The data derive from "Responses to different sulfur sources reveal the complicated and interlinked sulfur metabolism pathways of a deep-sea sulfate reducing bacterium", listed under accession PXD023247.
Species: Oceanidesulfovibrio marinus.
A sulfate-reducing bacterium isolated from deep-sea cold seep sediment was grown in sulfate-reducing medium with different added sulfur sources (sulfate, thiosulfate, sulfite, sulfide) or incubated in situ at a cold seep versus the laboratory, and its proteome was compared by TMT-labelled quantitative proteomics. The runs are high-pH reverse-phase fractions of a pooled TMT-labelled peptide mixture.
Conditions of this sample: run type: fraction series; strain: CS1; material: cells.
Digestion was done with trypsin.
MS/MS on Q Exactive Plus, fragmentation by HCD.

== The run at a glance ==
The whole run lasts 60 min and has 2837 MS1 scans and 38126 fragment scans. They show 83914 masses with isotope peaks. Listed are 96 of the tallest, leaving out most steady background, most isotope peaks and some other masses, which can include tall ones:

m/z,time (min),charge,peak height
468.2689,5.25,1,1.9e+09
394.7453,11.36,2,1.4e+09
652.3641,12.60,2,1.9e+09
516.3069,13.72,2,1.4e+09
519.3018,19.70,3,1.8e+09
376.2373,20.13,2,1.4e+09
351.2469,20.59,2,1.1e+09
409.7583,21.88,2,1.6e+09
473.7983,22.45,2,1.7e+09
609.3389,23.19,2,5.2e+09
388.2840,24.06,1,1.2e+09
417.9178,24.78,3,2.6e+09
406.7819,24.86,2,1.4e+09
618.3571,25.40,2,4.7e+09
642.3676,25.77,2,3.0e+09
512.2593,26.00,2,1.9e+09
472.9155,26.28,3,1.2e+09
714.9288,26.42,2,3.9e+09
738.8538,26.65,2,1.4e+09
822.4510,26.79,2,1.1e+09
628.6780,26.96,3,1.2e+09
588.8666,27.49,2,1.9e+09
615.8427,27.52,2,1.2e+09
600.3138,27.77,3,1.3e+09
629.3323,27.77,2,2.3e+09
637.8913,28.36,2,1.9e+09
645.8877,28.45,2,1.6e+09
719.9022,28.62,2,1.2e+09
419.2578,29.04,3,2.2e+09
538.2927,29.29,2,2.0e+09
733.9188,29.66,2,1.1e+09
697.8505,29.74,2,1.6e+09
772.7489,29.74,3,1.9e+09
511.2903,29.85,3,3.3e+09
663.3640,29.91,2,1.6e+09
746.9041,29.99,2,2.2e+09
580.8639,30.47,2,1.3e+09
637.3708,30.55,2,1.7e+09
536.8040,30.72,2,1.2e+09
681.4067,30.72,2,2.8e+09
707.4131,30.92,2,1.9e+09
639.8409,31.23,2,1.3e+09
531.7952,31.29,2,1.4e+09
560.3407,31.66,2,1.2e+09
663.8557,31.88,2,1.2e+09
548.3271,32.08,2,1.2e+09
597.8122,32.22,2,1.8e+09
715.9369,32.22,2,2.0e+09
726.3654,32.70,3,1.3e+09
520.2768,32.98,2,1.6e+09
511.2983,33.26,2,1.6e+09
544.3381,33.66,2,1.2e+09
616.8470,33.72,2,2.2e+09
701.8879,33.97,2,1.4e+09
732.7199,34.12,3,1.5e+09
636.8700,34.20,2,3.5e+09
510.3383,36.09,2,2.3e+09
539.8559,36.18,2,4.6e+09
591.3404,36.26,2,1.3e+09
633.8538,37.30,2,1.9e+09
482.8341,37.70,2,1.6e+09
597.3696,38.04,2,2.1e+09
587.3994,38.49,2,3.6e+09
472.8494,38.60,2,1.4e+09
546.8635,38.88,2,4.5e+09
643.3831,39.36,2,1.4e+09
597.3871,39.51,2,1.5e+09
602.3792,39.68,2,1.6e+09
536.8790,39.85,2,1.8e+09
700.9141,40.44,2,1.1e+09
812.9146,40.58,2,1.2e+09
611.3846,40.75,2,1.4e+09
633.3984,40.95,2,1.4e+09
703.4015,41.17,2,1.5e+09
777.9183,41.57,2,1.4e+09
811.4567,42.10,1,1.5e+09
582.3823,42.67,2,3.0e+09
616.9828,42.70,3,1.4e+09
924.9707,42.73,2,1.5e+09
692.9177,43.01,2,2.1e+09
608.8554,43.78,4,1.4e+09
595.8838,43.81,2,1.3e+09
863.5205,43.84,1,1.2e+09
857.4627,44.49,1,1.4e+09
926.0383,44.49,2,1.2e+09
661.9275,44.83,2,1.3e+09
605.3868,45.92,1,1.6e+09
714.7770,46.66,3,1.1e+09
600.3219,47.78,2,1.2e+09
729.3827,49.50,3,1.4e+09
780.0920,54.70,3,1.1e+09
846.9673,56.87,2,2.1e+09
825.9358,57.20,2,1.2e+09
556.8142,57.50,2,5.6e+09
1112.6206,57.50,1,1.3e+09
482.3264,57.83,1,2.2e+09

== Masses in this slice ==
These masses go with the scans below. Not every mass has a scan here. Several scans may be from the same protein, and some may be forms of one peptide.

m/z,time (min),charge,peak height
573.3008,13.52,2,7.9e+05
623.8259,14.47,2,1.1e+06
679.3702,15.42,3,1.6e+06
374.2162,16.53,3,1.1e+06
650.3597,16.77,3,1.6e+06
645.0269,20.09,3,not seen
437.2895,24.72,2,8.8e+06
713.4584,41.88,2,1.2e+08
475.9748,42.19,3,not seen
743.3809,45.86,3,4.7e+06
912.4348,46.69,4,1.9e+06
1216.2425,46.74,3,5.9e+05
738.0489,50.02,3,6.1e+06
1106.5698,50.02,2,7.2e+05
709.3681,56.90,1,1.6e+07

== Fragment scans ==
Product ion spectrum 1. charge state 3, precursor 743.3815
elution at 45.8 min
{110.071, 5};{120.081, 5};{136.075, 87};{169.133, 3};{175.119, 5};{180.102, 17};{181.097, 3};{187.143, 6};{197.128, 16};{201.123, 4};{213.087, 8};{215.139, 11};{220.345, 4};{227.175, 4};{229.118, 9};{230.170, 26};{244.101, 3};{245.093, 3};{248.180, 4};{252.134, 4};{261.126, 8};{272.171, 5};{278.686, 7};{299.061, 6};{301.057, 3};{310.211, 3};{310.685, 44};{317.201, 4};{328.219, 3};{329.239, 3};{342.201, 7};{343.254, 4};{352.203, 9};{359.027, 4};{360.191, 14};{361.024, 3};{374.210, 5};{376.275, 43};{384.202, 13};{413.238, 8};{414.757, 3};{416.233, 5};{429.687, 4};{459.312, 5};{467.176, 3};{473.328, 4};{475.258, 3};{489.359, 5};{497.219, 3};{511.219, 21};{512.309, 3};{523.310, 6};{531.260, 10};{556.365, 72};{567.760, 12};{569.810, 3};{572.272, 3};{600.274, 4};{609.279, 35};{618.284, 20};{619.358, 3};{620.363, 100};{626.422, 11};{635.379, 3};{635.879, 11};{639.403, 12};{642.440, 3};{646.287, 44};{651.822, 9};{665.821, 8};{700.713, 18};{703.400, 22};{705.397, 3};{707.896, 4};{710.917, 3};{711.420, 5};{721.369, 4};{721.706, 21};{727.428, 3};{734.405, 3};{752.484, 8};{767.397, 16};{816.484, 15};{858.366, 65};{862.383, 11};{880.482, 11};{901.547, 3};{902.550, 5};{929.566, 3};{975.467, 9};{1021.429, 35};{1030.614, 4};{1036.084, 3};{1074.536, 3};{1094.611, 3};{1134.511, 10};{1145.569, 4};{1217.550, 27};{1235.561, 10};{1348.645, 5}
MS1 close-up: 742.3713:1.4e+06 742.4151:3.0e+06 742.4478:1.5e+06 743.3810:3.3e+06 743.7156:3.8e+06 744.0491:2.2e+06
Top candidate: [+229.1629]-GEDDPDYLTIIM[+15.9949]PM[+15.9949]K[+229.1629] (prob. 0.99)
Fragment ions: 136.075 Imm-Y, 187.143 internal-LT-CO, 197.128 internal-LT-H2O, 213.087 internal-DP, 215.139 internal-LT, 227.175 internal-II, 230.170 whole tag, 245.093 internal-M[+15.9949]P, 261.126 internal-IM[+15.9949], 278.686 y3-CH4SO(2+), 310.685 y3(2+), 352.203 y4-CH4SO(2+), 374.210 internal-IIM[+15.9949], 376.275 y1, 384.202 y4(2+), 416.233 b2, 459.312 y2-CH4SO, 475.258 internal-TIIM[+15.9949], 523.310 y2, 531.260 b3, 556.365 y3-CH4SO, 620.363 y3, 646.287 b4, 703.400 y4-CH4SO, 767.397 y4, 816.484 y5-CH4SO, 858.366 b6, 880.482 y5, 929.566 y6-CH4SO, 1021.429 b7, 1030.614 y7-CH4SO, 1094.611 y7, 1134.511 b8, 1217.550 b9-H2O, 1235.561 b9, 1348.645 b10

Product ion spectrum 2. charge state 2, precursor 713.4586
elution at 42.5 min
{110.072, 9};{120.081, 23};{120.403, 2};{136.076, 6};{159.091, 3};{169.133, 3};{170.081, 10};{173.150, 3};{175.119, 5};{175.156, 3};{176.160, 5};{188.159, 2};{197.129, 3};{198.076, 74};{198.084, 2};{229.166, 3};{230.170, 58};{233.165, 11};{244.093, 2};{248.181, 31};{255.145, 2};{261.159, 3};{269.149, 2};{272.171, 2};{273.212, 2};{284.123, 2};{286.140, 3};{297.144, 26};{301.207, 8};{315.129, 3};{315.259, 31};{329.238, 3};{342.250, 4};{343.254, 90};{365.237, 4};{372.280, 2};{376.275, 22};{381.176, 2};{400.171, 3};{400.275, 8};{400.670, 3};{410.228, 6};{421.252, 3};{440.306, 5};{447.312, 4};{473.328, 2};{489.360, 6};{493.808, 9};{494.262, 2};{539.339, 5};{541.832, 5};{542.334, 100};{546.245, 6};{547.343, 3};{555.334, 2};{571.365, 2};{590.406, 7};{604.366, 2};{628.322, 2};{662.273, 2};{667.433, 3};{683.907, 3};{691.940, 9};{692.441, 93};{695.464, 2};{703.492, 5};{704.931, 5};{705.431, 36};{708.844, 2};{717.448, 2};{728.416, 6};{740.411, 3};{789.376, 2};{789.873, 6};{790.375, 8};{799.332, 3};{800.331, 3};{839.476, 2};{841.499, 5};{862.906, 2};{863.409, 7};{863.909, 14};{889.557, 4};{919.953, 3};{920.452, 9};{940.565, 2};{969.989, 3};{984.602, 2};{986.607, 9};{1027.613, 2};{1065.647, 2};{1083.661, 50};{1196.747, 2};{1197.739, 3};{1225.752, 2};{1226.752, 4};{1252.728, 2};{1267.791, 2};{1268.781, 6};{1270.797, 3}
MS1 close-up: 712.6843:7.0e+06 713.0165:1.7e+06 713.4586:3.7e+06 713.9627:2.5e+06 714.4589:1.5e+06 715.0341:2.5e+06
Top candidate: [+229.1629]-LPPGEITLK[+229.1629] (prob. 0.99)
Fragment ions: 230.170 whole tag, 284.123 internal-PGE, 315.259 a1, 343.254 b1, 376.275 y1, 381.176 internal-PPGE, 440.306 b2, 489.360 y2, 493.808 y7(2+), 494.262 internal-PPGEI, 542.334 y8(2+), 590.406 y3, 703.492 y4, 889.557 y6, 986.607 y7, 1065.647 y8-H2O, 1083.661 y8

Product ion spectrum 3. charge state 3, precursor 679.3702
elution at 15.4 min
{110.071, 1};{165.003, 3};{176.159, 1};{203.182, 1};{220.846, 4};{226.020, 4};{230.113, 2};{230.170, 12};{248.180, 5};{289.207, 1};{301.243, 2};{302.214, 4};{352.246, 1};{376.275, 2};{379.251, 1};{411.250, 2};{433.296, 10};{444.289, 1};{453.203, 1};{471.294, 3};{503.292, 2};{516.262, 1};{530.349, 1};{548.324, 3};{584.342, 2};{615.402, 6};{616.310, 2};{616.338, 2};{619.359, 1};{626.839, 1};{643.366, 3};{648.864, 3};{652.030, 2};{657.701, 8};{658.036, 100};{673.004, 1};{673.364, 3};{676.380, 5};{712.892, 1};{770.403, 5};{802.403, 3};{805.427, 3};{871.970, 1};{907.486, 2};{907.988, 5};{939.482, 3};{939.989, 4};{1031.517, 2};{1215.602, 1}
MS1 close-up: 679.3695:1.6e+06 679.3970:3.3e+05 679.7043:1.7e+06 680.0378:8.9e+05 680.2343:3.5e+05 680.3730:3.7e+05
Top candidate: [+229.1629]-SM[+15.9949]K[+229.1629]PSPEEGADGK[+229.1629] (prob. 0.99)
Fragment ions: 230.170 whole tag, 289.207 a1, 376.275 y1, 411.250 b3(2+), 433.296 y2, 503.292 b5(2+), 516.262 y8(2+), 548.324 y3, 616.338 b7(2+), 619.359 y4, 658.036 precursor-CH4SO(3+), 673.364 precursor-H2O(3+), 676.380 y5, 802.403 b11(2+), 805.427 y6, 1031.517 y8, 1215.602 y10

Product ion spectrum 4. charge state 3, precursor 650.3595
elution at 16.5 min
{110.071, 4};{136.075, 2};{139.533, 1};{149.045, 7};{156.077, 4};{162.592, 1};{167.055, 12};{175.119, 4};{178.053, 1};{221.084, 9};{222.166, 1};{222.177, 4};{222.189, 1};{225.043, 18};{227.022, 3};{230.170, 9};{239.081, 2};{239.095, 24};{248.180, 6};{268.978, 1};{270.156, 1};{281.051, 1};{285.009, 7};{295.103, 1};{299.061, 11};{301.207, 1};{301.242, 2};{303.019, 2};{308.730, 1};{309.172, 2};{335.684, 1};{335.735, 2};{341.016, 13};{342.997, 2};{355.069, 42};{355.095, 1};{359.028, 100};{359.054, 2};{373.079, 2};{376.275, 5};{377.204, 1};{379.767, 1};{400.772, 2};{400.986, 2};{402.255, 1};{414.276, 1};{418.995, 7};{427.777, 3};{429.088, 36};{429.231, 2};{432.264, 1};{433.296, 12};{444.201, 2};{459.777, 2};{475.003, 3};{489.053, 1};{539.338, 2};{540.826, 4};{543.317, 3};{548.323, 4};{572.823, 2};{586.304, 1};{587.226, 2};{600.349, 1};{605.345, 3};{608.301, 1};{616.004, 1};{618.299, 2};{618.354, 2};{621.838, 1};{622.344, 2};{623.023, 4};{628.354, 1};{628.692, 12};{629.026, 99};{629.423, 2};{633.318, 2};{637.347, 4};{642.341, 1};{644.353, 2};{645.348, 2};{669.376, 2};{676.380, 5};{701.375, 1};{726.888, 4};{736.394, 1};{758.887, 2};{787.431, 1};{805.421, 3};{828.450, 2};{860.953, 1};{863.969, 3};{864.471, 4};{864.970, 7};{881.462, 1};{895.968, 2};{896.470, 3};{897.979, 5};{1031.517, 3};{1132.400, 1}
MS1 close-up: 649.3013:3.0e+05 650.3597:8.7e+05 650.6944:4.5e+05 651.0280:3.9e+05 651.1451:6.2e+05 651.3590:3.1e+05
Compared with scan 3, the neutral mass is about 87.03 Da lighter. Shared peaks include scan 3's y1, y2, y3, y5, y6 and y8. Shifted by that mass, divided by the ion's charge: that scan's b5(2+) to 459.777 (b4(2+) here), b7(2+) to 572.823 (b6(2+) here), b11(2+) to 758.887 (b10(2+) here).
Top candidate: [+229.1629]-M[+15.9949]K[+229.1629]PSPEEGADGK[+229.1629] (prob. 0.85); else something else (prob. 0.15)
Fragment ions: 230.170 whole tag, 376.275 y1, 377.204 b1, 433.296 y2, 459.777 b4(2+), 548.323 y3, 572.823 b6(2+), 608.301 y10(2+), 629.026 precursor-CH4SO(3+), 637.347 b7(2+), 644.353 precursor-H2O(3+), 676.380 y5, 701.375 b9(2+), 758.887 b10(2+), 805.421 y6, 1031.517 y8

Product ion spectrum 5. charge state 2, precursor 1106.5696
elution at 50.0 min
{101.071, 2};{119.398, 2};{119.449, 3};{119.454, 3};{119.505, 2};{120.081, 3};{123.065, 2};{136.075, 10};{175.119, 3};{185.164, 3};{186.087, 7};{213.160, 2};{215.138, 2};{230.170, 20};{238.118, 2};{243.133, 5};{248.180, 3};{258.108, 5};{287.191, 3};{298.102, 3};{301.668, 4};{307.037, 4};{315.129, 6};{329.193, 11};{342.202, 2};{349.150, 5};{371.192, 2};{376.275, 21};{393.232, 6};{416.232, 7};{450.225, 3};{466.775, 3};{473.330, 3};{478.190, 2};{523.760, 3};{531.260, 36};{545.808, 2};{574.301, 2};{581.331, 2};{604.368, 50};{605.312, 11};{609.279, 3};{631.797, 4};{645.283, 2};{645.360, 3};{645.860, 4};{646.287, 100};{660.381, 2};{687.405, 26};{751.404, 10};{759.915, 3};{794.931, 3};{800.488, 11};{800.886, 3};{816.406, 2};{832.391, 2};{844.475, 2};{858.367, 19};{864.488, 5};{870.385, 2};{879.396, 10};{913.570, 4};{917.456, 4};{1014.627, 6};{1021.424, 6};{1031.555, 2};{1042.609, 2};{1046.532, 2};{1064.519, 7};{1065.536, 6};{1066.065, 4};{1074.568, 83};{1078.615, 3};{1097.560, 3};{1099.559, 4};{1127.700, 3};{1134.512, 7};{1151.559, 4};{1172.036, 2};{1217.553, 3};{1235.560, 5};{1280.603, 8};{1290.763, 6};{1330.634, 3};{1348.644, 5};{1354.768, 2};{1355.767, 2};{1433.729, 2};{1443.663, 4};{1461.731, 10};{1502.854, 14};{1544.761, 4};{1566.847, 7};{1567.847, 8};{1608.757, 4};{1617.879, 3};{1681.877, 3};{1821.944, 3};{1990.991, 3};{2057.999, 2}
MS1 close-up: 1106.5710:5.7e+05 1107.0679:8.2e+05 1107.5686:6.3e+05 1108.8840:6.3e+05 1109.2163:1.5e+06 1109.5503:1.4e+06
Compared with scan 1, this peptide measures about 16.00 Da lighter. Recurring here: scan 1's b3, b4, b6, b7, b8, b9, b10 and y1. Shifted by that mass: scan 1's y3 to 604.368, y4 to 751.404, y5 to 864.488, y7 to 1078.615.
Top candidate: [+229.1629]-GEDDPDYLTIIM[+15.9949]PMK[+229.1629] (prob. 0.99)
Fragment ions: 136.075 Imm-Y, 215.138 internal-LT, 230.170 whole tag, 287.191 b1, 376.275 y1, 416.232 b2, 531.260 b3, 604.368 y3, 646.287 b4, 687.405 y4-CH4SO, 751.404 y4, 800.488 y5-CH4SO, 858.367 b6, 864.488 y5, 913.570 y6-CH4SO, 1014.627 y7-CH4SO, 1021.424 b7, 1074.568 precursor-CH4SO(2+), 1078.615 y7, 1097.560 precursor-H2O(2+), 1127.700 y8-CH4SO, 1134.512 b8, 1217.553 b9-H2O, 1235.560 b9, 1290.763 y9-CH4SO, 1330.634 b10-H2O, 1348.644 b10, 1354.768 y9, 1355.767 y9 isotope, 1433.729 a11, 1461.731 b11, 1502.854 y11-CH4SO, 1544.761 b12-CH4SO, 1566.847 y11, 1567.847 y11 isotope, 1608.757 b12, 1617.879 y12-CH4SO, 1681.877 y12

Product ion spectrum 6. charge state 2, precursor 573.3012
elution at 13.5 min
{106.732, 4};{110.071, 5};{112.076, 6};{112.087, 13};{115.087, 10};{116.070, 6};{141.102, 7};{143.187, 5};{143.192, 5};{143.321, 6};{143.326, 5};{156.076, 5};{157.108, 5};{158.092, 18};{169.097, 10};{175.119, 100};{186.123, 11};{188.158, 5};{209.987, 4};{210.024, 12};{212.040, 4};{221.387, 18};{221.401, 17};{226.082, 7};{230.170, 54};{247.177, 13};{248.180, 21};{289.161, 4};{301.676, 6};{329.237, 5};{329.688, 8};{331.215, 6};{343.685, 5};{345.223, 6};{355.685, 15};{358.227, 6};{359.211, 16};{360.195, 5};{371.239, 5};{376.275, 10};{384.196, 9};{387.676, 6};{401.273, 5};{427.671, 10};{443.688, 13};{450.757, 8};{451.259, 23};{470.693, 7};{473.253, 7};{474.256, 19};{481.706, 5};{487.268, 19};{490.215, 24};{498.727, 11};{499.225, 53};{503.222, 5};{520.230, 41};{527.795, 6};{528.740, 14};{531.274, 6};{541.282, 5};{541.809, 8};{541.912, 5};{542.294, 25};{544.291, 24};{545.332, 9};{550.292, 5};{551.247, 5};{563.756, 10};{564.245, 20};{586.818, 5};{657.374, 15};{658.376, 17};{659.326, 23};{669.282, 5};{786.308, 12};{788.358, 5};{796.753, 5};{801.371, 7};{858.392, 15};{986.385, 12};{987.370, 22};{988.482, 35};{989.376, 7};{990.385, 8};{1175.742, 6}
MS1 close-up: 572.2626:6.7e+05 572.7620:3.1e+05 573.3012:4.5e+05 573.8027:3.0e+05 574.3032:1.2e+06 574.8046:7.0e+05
Top candidate: [+229.1629]-GAEGPC[+57.0215]GIR (prob. 0.99)
Fragment ions: 112.087 Imm-R-NH3, 157.108 y1-H2O, 158.092 y1-NH3, 175.119 y1, 230.170 whole tag, 345.223 y3, 358.227 b2, 487.268 b3, 544.291 b4, 659.326 y6, 788.358 y7, 801.371 b6, 858.392 b7

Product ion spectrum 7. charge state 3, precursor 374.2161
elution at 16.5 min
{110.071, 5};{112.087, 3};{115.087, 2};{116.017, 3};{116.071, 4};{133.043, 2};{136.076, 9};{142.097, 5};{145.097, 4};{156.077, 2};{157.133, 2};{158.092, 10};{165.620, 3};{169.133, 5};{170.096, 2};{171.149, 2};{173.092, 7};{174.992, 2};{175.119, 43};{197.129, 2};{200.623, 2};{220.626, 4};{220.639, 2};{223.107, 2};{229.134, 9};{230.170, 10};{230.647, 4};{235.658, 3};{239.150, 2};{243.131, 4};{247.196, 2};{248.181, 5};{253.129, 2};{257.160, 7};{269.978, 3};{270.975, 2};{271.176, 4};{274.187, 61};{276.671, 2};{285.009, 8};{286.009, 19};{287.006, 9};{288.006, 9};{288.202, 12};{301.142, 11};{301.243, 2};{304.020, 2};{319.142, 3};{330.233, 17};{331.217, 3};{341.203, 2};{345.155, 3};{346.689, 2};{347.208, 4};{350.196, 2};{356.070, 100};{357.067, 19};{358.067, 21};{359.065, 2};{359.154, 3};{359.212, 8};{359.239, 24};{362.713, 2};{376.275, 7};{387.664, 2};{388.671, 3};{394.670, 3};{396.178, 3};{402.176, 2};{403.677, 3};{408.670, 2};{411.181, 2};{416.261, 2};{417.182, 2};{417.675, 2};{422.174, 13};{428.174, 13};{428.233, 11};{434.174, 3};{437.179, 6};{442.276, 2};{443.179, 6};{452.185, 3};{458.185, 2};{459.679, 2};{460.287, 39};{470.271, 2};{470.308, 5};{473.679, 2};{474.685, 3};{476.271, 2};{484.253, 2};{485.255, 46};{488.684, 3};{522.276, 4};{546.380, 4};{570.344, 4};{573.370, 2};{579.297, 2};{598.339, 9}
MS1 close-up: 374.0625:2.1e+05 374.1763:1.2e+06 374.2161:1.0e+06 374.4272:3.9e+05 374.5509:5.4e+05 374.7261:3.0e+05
Top candidate: no reliable match

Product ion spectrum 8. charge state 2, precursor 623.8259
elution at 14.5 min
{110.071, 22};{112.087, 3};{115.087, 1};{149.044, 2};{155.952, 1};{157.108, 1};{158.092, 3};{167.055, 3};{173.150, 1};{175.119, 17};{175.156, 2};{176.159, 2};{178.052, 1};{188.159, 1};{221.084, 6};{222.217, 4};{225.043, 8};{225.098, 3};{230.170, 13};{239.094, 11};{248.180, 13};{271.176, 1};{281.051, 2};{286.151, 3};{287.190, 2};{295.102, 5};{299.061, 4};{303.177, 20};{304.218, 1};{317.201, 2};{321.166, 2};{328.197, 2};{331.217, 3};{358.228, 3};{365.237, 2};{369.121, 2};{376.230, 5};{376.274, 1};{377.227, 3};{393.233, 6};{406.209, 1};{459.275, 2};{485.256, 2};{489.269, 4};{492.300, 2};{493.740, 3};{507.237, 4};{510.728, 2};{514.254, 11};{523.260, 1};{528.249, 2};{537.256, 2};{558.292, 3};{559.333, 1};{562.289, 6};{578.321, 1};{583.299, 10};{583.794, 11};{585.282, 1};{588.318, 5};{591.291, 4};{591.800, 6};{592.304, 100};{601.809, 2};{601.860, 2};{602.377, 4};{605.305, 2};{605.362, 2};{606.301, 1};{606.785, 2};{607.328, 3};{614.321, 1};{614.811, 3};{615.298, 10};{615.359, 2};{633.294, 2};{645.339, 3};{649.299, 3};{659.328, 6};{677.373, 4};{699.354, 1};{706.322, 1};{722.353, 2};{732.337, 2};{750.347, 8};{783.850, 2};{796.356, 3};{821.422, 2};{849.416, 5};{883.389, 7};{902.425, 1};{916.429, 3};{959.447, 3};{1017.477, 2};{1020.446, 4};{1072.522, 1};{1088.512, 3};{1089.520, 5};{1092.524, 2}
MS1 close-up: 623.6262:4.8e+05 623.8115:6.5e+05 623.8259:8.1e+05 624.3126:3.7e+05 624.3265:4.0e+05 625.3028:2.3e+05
Relative to scan 6, this peptide measures about 101.05 Da heavier. The peaks in common include that scan's y1 and y6. Moved by the same mass: scan 6's b2 to 459.275 (b3 here), b3 to 588.318 (b4 here), b4 to 645.339 (b5 here), b6 to 902.425 (b7 here), b7 to 959.447 (b8 here).
Top candidate: [+229.1629]-TGAEGPC[+57.0215]GIR (prob. 0.85); else something else (prob. 0.15)
Fragment ions: 112.087 Imm-R-NH3, 157.108 y1-H2O, 158.092 y1-NH3, 175.119 y1, 230.170 whole tag, 271.176 y2-NH3, 328.197 y3-NH3, 331.217 b1, 459.275 b3, 585.282 y5-NH3, 588.318 b4, 645.339 b5, 659.328 y6, 902.425 b7, 916.429 y9, 959.447 b8, 1072.522 b9

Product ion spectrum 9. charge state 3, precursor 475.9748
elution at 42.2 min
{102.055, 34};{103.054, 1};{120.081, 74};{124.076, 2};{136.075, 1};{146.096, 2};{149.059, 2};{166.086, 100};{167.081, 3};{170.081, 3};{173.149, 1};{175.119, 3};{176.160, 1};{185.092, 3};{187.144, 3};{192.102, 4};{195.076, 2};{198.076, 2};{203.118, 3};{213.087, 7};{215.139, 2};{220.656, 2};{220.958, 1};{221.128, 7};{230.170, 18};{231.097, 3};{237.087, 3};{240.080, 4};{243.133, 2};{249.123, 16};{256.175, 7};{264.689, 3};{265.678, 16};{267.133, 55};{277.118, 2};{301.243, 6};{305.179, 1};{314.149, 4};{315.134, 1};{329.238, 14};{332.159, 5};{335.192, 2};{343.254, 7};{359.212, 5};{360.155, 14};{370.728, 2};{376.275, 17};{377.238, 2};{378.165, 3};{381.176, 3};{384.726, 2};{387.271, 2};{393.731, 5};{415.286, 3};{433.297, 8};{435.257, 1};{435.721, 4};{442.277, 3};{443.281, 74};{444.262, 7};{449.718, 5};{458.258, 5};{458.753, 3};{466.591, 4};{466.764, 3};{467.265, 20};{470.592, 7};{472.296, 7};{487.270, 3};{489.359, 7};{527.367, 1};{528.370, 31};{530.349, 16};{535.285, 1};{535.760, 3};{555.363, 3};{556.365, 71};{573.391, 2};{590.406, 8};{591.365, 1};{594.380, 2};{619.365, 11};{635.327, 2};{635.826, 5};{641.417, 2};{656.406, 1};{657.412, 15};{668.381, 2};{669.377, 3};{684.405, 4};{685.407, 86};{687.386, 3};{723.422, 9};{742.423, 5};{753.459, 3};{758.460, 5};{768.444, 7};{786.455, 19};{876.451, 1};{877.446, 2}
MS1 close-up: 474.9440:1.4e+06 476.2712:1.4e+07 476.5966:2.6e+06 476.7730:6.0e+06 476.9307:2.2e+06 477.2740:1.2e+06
Same neutral mass as scan 2, at another charge and at about the same time. Recurring here: scan 2's b1, y1, y2 and y3.
Top candidate: [+229.1629]-LPPGEITLK[+229.1629] (prob. 0.90)
Fragment ions: 102.055 Imm-E, 230.170 whole tag, 343.254 b1, 376.275 y1, 489.359 y2, 590.406 y3, 594.380 b4, 723.422 b5

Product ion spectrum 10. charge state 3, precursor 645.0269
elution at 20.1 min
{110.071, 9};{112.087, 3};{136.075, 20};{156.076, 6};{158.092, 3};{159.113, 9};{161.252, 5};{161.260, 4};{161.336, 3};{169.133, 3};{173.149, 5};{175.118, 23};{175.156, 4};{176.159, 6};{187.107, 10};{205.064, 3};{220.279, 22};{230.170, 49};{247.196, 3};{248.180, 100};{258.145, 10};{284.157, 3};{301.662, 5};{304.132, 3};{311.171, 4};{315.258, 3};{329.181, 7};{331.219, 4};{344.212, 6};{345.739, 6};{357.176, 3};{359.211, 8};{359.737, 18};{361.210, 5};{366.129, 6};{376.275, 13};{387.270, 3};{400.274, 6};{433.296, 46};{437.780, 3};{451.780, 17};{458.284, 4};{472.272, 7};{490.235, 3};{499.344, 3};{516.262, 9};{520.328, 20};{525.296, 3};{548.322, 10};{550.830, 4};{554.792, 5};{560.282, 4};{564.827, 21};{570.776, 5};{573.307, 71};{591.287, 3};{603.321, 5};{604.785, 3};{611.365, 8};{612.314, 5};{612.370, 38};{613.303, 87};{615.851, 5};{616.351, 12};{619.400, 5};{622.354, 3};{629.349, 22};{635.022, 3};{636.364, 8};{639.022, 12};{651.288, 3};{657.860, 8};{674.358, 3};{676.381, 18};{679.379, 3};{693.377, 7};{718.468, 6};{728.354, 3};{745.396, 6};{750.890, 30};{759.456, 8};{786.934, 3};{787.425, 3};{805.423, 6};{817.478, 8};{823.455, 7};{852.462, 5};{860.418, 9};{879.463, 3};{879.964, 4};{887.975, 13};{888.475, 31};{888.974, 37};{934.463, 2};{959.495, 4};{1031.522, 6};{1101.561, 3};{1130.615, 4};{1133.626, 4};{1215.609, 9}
Relative to scan 4, this peptide measures about 16.00 Da lighter. Shared peaks include scan 4's y1, y2, y3, y5, y6 and y8. Shifted by that mass, divided by the ion's charge: that scan's b1 to 361.210, b4(2+) to 451.780, b6(2+) to 564.827, b7(2+) to 629.349, b9(2+) to 693.377.
Top candidate: [+229.1629]-MK[+229.1629]PSPEEGADGK[+229.1629] (prob. 0.99)
Fragment ions: 230.170 whole tag, 359.737 b2(2+), 361.210 b1, 376.275 y1, 433.296 y2, 451.780 b4(2+), 516.262 y8(2+), 548.322 y3, 564.827 b6(2+), 629.349 b7(2+), 639.022 precursor-H2O(3+), 657.860 b8(2+), 676.381 y5, 693.377 b9(2+), 718.468 b2, 750.890 b10(2+), 786.934 y11(2+), 805.423 y6, 934.463 y7, 1031.522 y8, 1215.609 y10

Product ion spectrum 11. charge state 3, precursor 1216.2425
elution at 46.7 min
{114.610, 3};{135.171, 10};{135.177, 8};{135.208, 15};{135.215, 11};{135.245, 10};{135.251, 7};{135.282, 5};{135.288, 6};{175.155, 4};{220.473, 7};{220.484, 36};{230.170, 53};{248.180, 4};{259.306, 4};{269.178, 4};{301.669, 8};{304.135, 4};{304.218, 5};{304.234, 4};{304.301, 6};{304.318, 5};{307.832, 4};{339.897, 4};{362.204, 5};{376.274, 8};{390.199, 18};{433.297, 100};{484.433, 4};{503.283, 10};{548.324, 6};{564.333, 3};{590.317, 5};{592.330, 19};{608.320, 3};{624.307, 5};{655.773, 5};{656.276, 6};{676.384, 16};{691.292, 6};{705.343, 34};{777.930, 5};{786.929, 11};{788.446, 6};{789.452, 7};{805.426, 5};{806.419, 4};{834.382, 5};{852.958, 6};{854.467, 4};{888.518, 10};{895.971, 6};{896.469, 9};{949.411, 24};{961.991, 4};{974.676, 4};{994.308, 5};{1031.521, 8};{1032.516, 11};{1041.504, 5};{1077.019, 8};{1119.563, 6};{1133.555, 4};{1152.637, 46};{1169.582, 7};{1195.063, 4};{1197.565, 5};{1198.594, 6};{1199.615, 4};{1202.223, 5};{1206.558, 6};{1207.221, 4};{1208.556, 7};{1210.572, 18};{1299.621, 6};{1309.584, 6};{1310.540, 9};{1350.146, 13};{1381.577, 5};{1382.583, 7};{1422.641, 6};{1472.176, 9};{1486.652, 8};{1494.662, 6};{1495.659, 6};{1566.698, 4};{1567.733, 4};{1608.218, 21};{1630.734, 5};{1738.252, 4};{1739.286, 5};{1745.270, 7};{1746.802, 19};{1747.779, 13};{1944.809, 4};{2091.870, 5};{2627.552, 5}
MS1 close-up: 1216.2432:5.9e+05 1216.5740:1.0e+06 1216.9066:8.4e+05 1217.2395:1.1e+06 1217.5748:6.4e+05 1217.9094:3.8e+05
Compared with scan 10, this peptide measures about 1713.65 Da heavier. Shared peaks include that scan's y1, y2, y3, y5, y6, y8 and y11(2+).
Top candidate: [+229.1629]-C[+57.0215]ISDEDTMEAIAC[+57.0215]MSMK[+229.1629]PSPEEGADGK[+229.1629] (prob. 0.99)
Fragment ions: 230.170 whole tag, 301.669 y4-NH3(2+), 362.204 a1, 376.274 y1, 390.199 b1, 433.297 y2, 503.283 b2, 548.324 y3, 590.317 b3, 676.384 y5, 705.343 b4, 777.930 y11-H2O(2+), 786.929 y11(2+), 805.426 y6, 834.382 b5, 895.971 y13(2+), 896.469 y13(2+) isotope, 949.411 b6, 1031.521 y8, 1032.516 y8 isotope, 1041.504 y15(2+), 1077.019 y16(2+), 1133.555 y17(2+), 1210.572 precursor-NH3(3+), 1310.540 b9, 1381.577 b10, 1382.583 b10 isotope, 1494.662 b11, 1495.659 b11 isotope

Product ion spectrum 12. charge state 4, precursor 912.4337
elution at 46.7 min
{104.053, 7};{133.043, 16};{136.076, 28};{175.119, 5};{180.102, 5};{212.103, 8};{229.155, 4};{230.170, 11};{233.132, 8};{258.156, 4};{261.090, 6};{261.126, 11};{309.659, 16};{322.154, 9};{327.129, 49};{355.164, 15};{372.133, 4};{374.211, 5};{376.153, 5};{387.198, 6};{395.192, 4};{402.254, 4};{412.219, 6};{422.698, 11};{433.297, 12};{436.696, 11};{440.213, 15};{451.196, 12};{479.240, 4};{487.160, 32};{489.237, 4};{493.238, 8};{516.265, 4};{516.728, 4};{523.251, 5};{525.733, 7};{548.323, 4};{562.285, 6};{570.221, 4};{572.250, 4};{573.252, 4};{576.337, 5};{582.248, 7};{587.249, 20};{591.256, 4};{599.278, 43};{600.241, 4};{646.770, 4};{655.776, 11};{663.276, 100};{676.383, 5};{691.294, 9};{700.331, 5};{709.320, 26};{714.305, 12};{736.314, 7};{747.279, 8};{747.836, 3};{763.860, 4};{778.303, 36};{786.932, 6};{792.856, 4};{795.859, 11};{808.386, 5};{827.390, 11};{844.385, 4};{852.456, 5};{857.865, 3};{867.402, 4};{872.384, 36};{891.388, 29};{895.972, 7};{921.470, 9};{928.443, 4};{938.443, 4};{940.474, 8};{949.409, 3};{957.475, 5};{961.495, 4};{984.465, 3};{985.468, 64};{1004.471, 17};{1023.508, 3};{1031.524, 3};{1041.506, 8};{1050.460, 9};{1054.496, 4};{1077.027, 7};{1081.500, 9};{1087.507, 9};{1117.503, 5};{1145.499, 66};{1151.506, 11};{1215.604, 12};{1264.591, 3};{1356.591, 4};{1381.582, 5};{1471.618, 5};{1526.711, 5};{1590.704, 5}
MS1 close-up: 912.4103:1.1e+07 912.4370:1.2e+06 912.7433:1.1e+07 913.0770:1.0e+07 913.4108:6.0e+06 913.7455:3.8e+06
Same neutral mass as scan 11, in a different charge state and at about the same time. Recurring here: scan 11's y2, y3, y5, y8, y11(2+), y13(2+), y15(2+) and y16(2+).
Top candidate: [+229.1629]-C[+57.0215]ISDEDTMEAIAC[+57.0215]MSMK[+229.1629]PSPEEGADGK[+229.1629] (prob. 0.90)
Fragment ions: 104.053 Imm-M, 133.043 Imm-C(cam), 230.170 whole tag, 433.297 y2, 516.265 y8(2+), 548.323 y3, 676.383 y5, 786.932 y11(2+), 852.456 y12(2+), 895.972 y13(2+), 938.443 y22(3+), 949.409 b6, 961.495 y14(2+), 1031.524 y8, 1041.506 y15(2+), 1050.460 b7, 1077.027 y16(2+), 1215.604 y10, 1381.582 b10

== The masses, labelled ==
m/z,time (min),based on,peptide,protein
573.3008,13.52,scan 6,[+229.1629]-GAEGPC[+57.0215]GIR,Beta sliding clamp (A0A6P1ZNG6)
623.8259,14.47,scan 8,[+229.1629]-TGAEGPC[+57.0215]GIR,Beta sliding clamp (A0A6P1ZNG6)
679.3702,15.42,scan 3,[+229.1629]-SM[+15.9949]K[+229.1629]PSPEEGADGK[+229.1629],Beta sliding clamp (A0A6P1ZNG6)
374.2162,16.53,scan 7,no label,-
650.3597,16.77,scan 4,[+229.1629]-M[+15.9949]K[+229.1629]PSPEEGADGK[+229.1629],Beta sliding clamp (A0A6P1ZNG6)
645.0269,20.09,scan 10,[+229.1629]-MK[+229.1629]PSPEEGADGK[+229.1629],Beta sliding clamp (A0A6P1ZNG6)
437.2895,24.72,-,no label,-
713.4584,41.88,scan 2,[+229.1629]-LPPGEITLK[+229.1629],Beta sliding clamp (A0A6P1ZNG6)
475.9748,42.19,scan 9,[+229.1629]-LPPGEITLK[+229.1629],Beta sliding clamp (A0A6P1ZNG6)
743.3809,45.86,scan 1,[+229.1629]-GEDDPDYLTIIM[+15.9949]PM[+15.9949]K[+229.1629],Beta sliding clamp (A0A6P1ZNG6)
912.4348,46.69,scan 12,[+229.1629]-C[+57.0215]ISDEDTMEAIAC[+57.0215]MSMK[+229.1629]PSPEEGADGK[+229.1629],Beta sliding clamp (A0A6P1ZNG6)
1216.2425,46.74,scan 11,[+229.1629]-C[+57.0215]ISDEDTMEAIAC[+57.0215]MSMK[+229.1629]PSPEEGADGK[+229.1629],Beta sliding clamp (A0A6P1ZNG6)
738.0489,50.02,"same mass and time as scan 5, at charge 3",[+229.1629]-GEDDPDYLTIIM[+15.9949]PMK[+229.1629],Beta sliding clamp (A0A6P1ZNG6)
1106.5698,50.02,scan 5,[+229.1629]-GEDDPDYLTIIM[+15.9949]PMK[+229.1629],Beta sliding clamp (A0A6P1ZNG6)
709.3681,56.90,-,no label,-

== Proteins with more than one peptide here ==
- Scans 1, 2, 3, 4, 5, 6, 8, 9, 10, 11 and 12: 7 peptides of Beta sliding clamp (DQK91_03980, A0A6P1ZNG6). These scans cover residues 81-89, 145-171 and 352-376 of its 388 residues.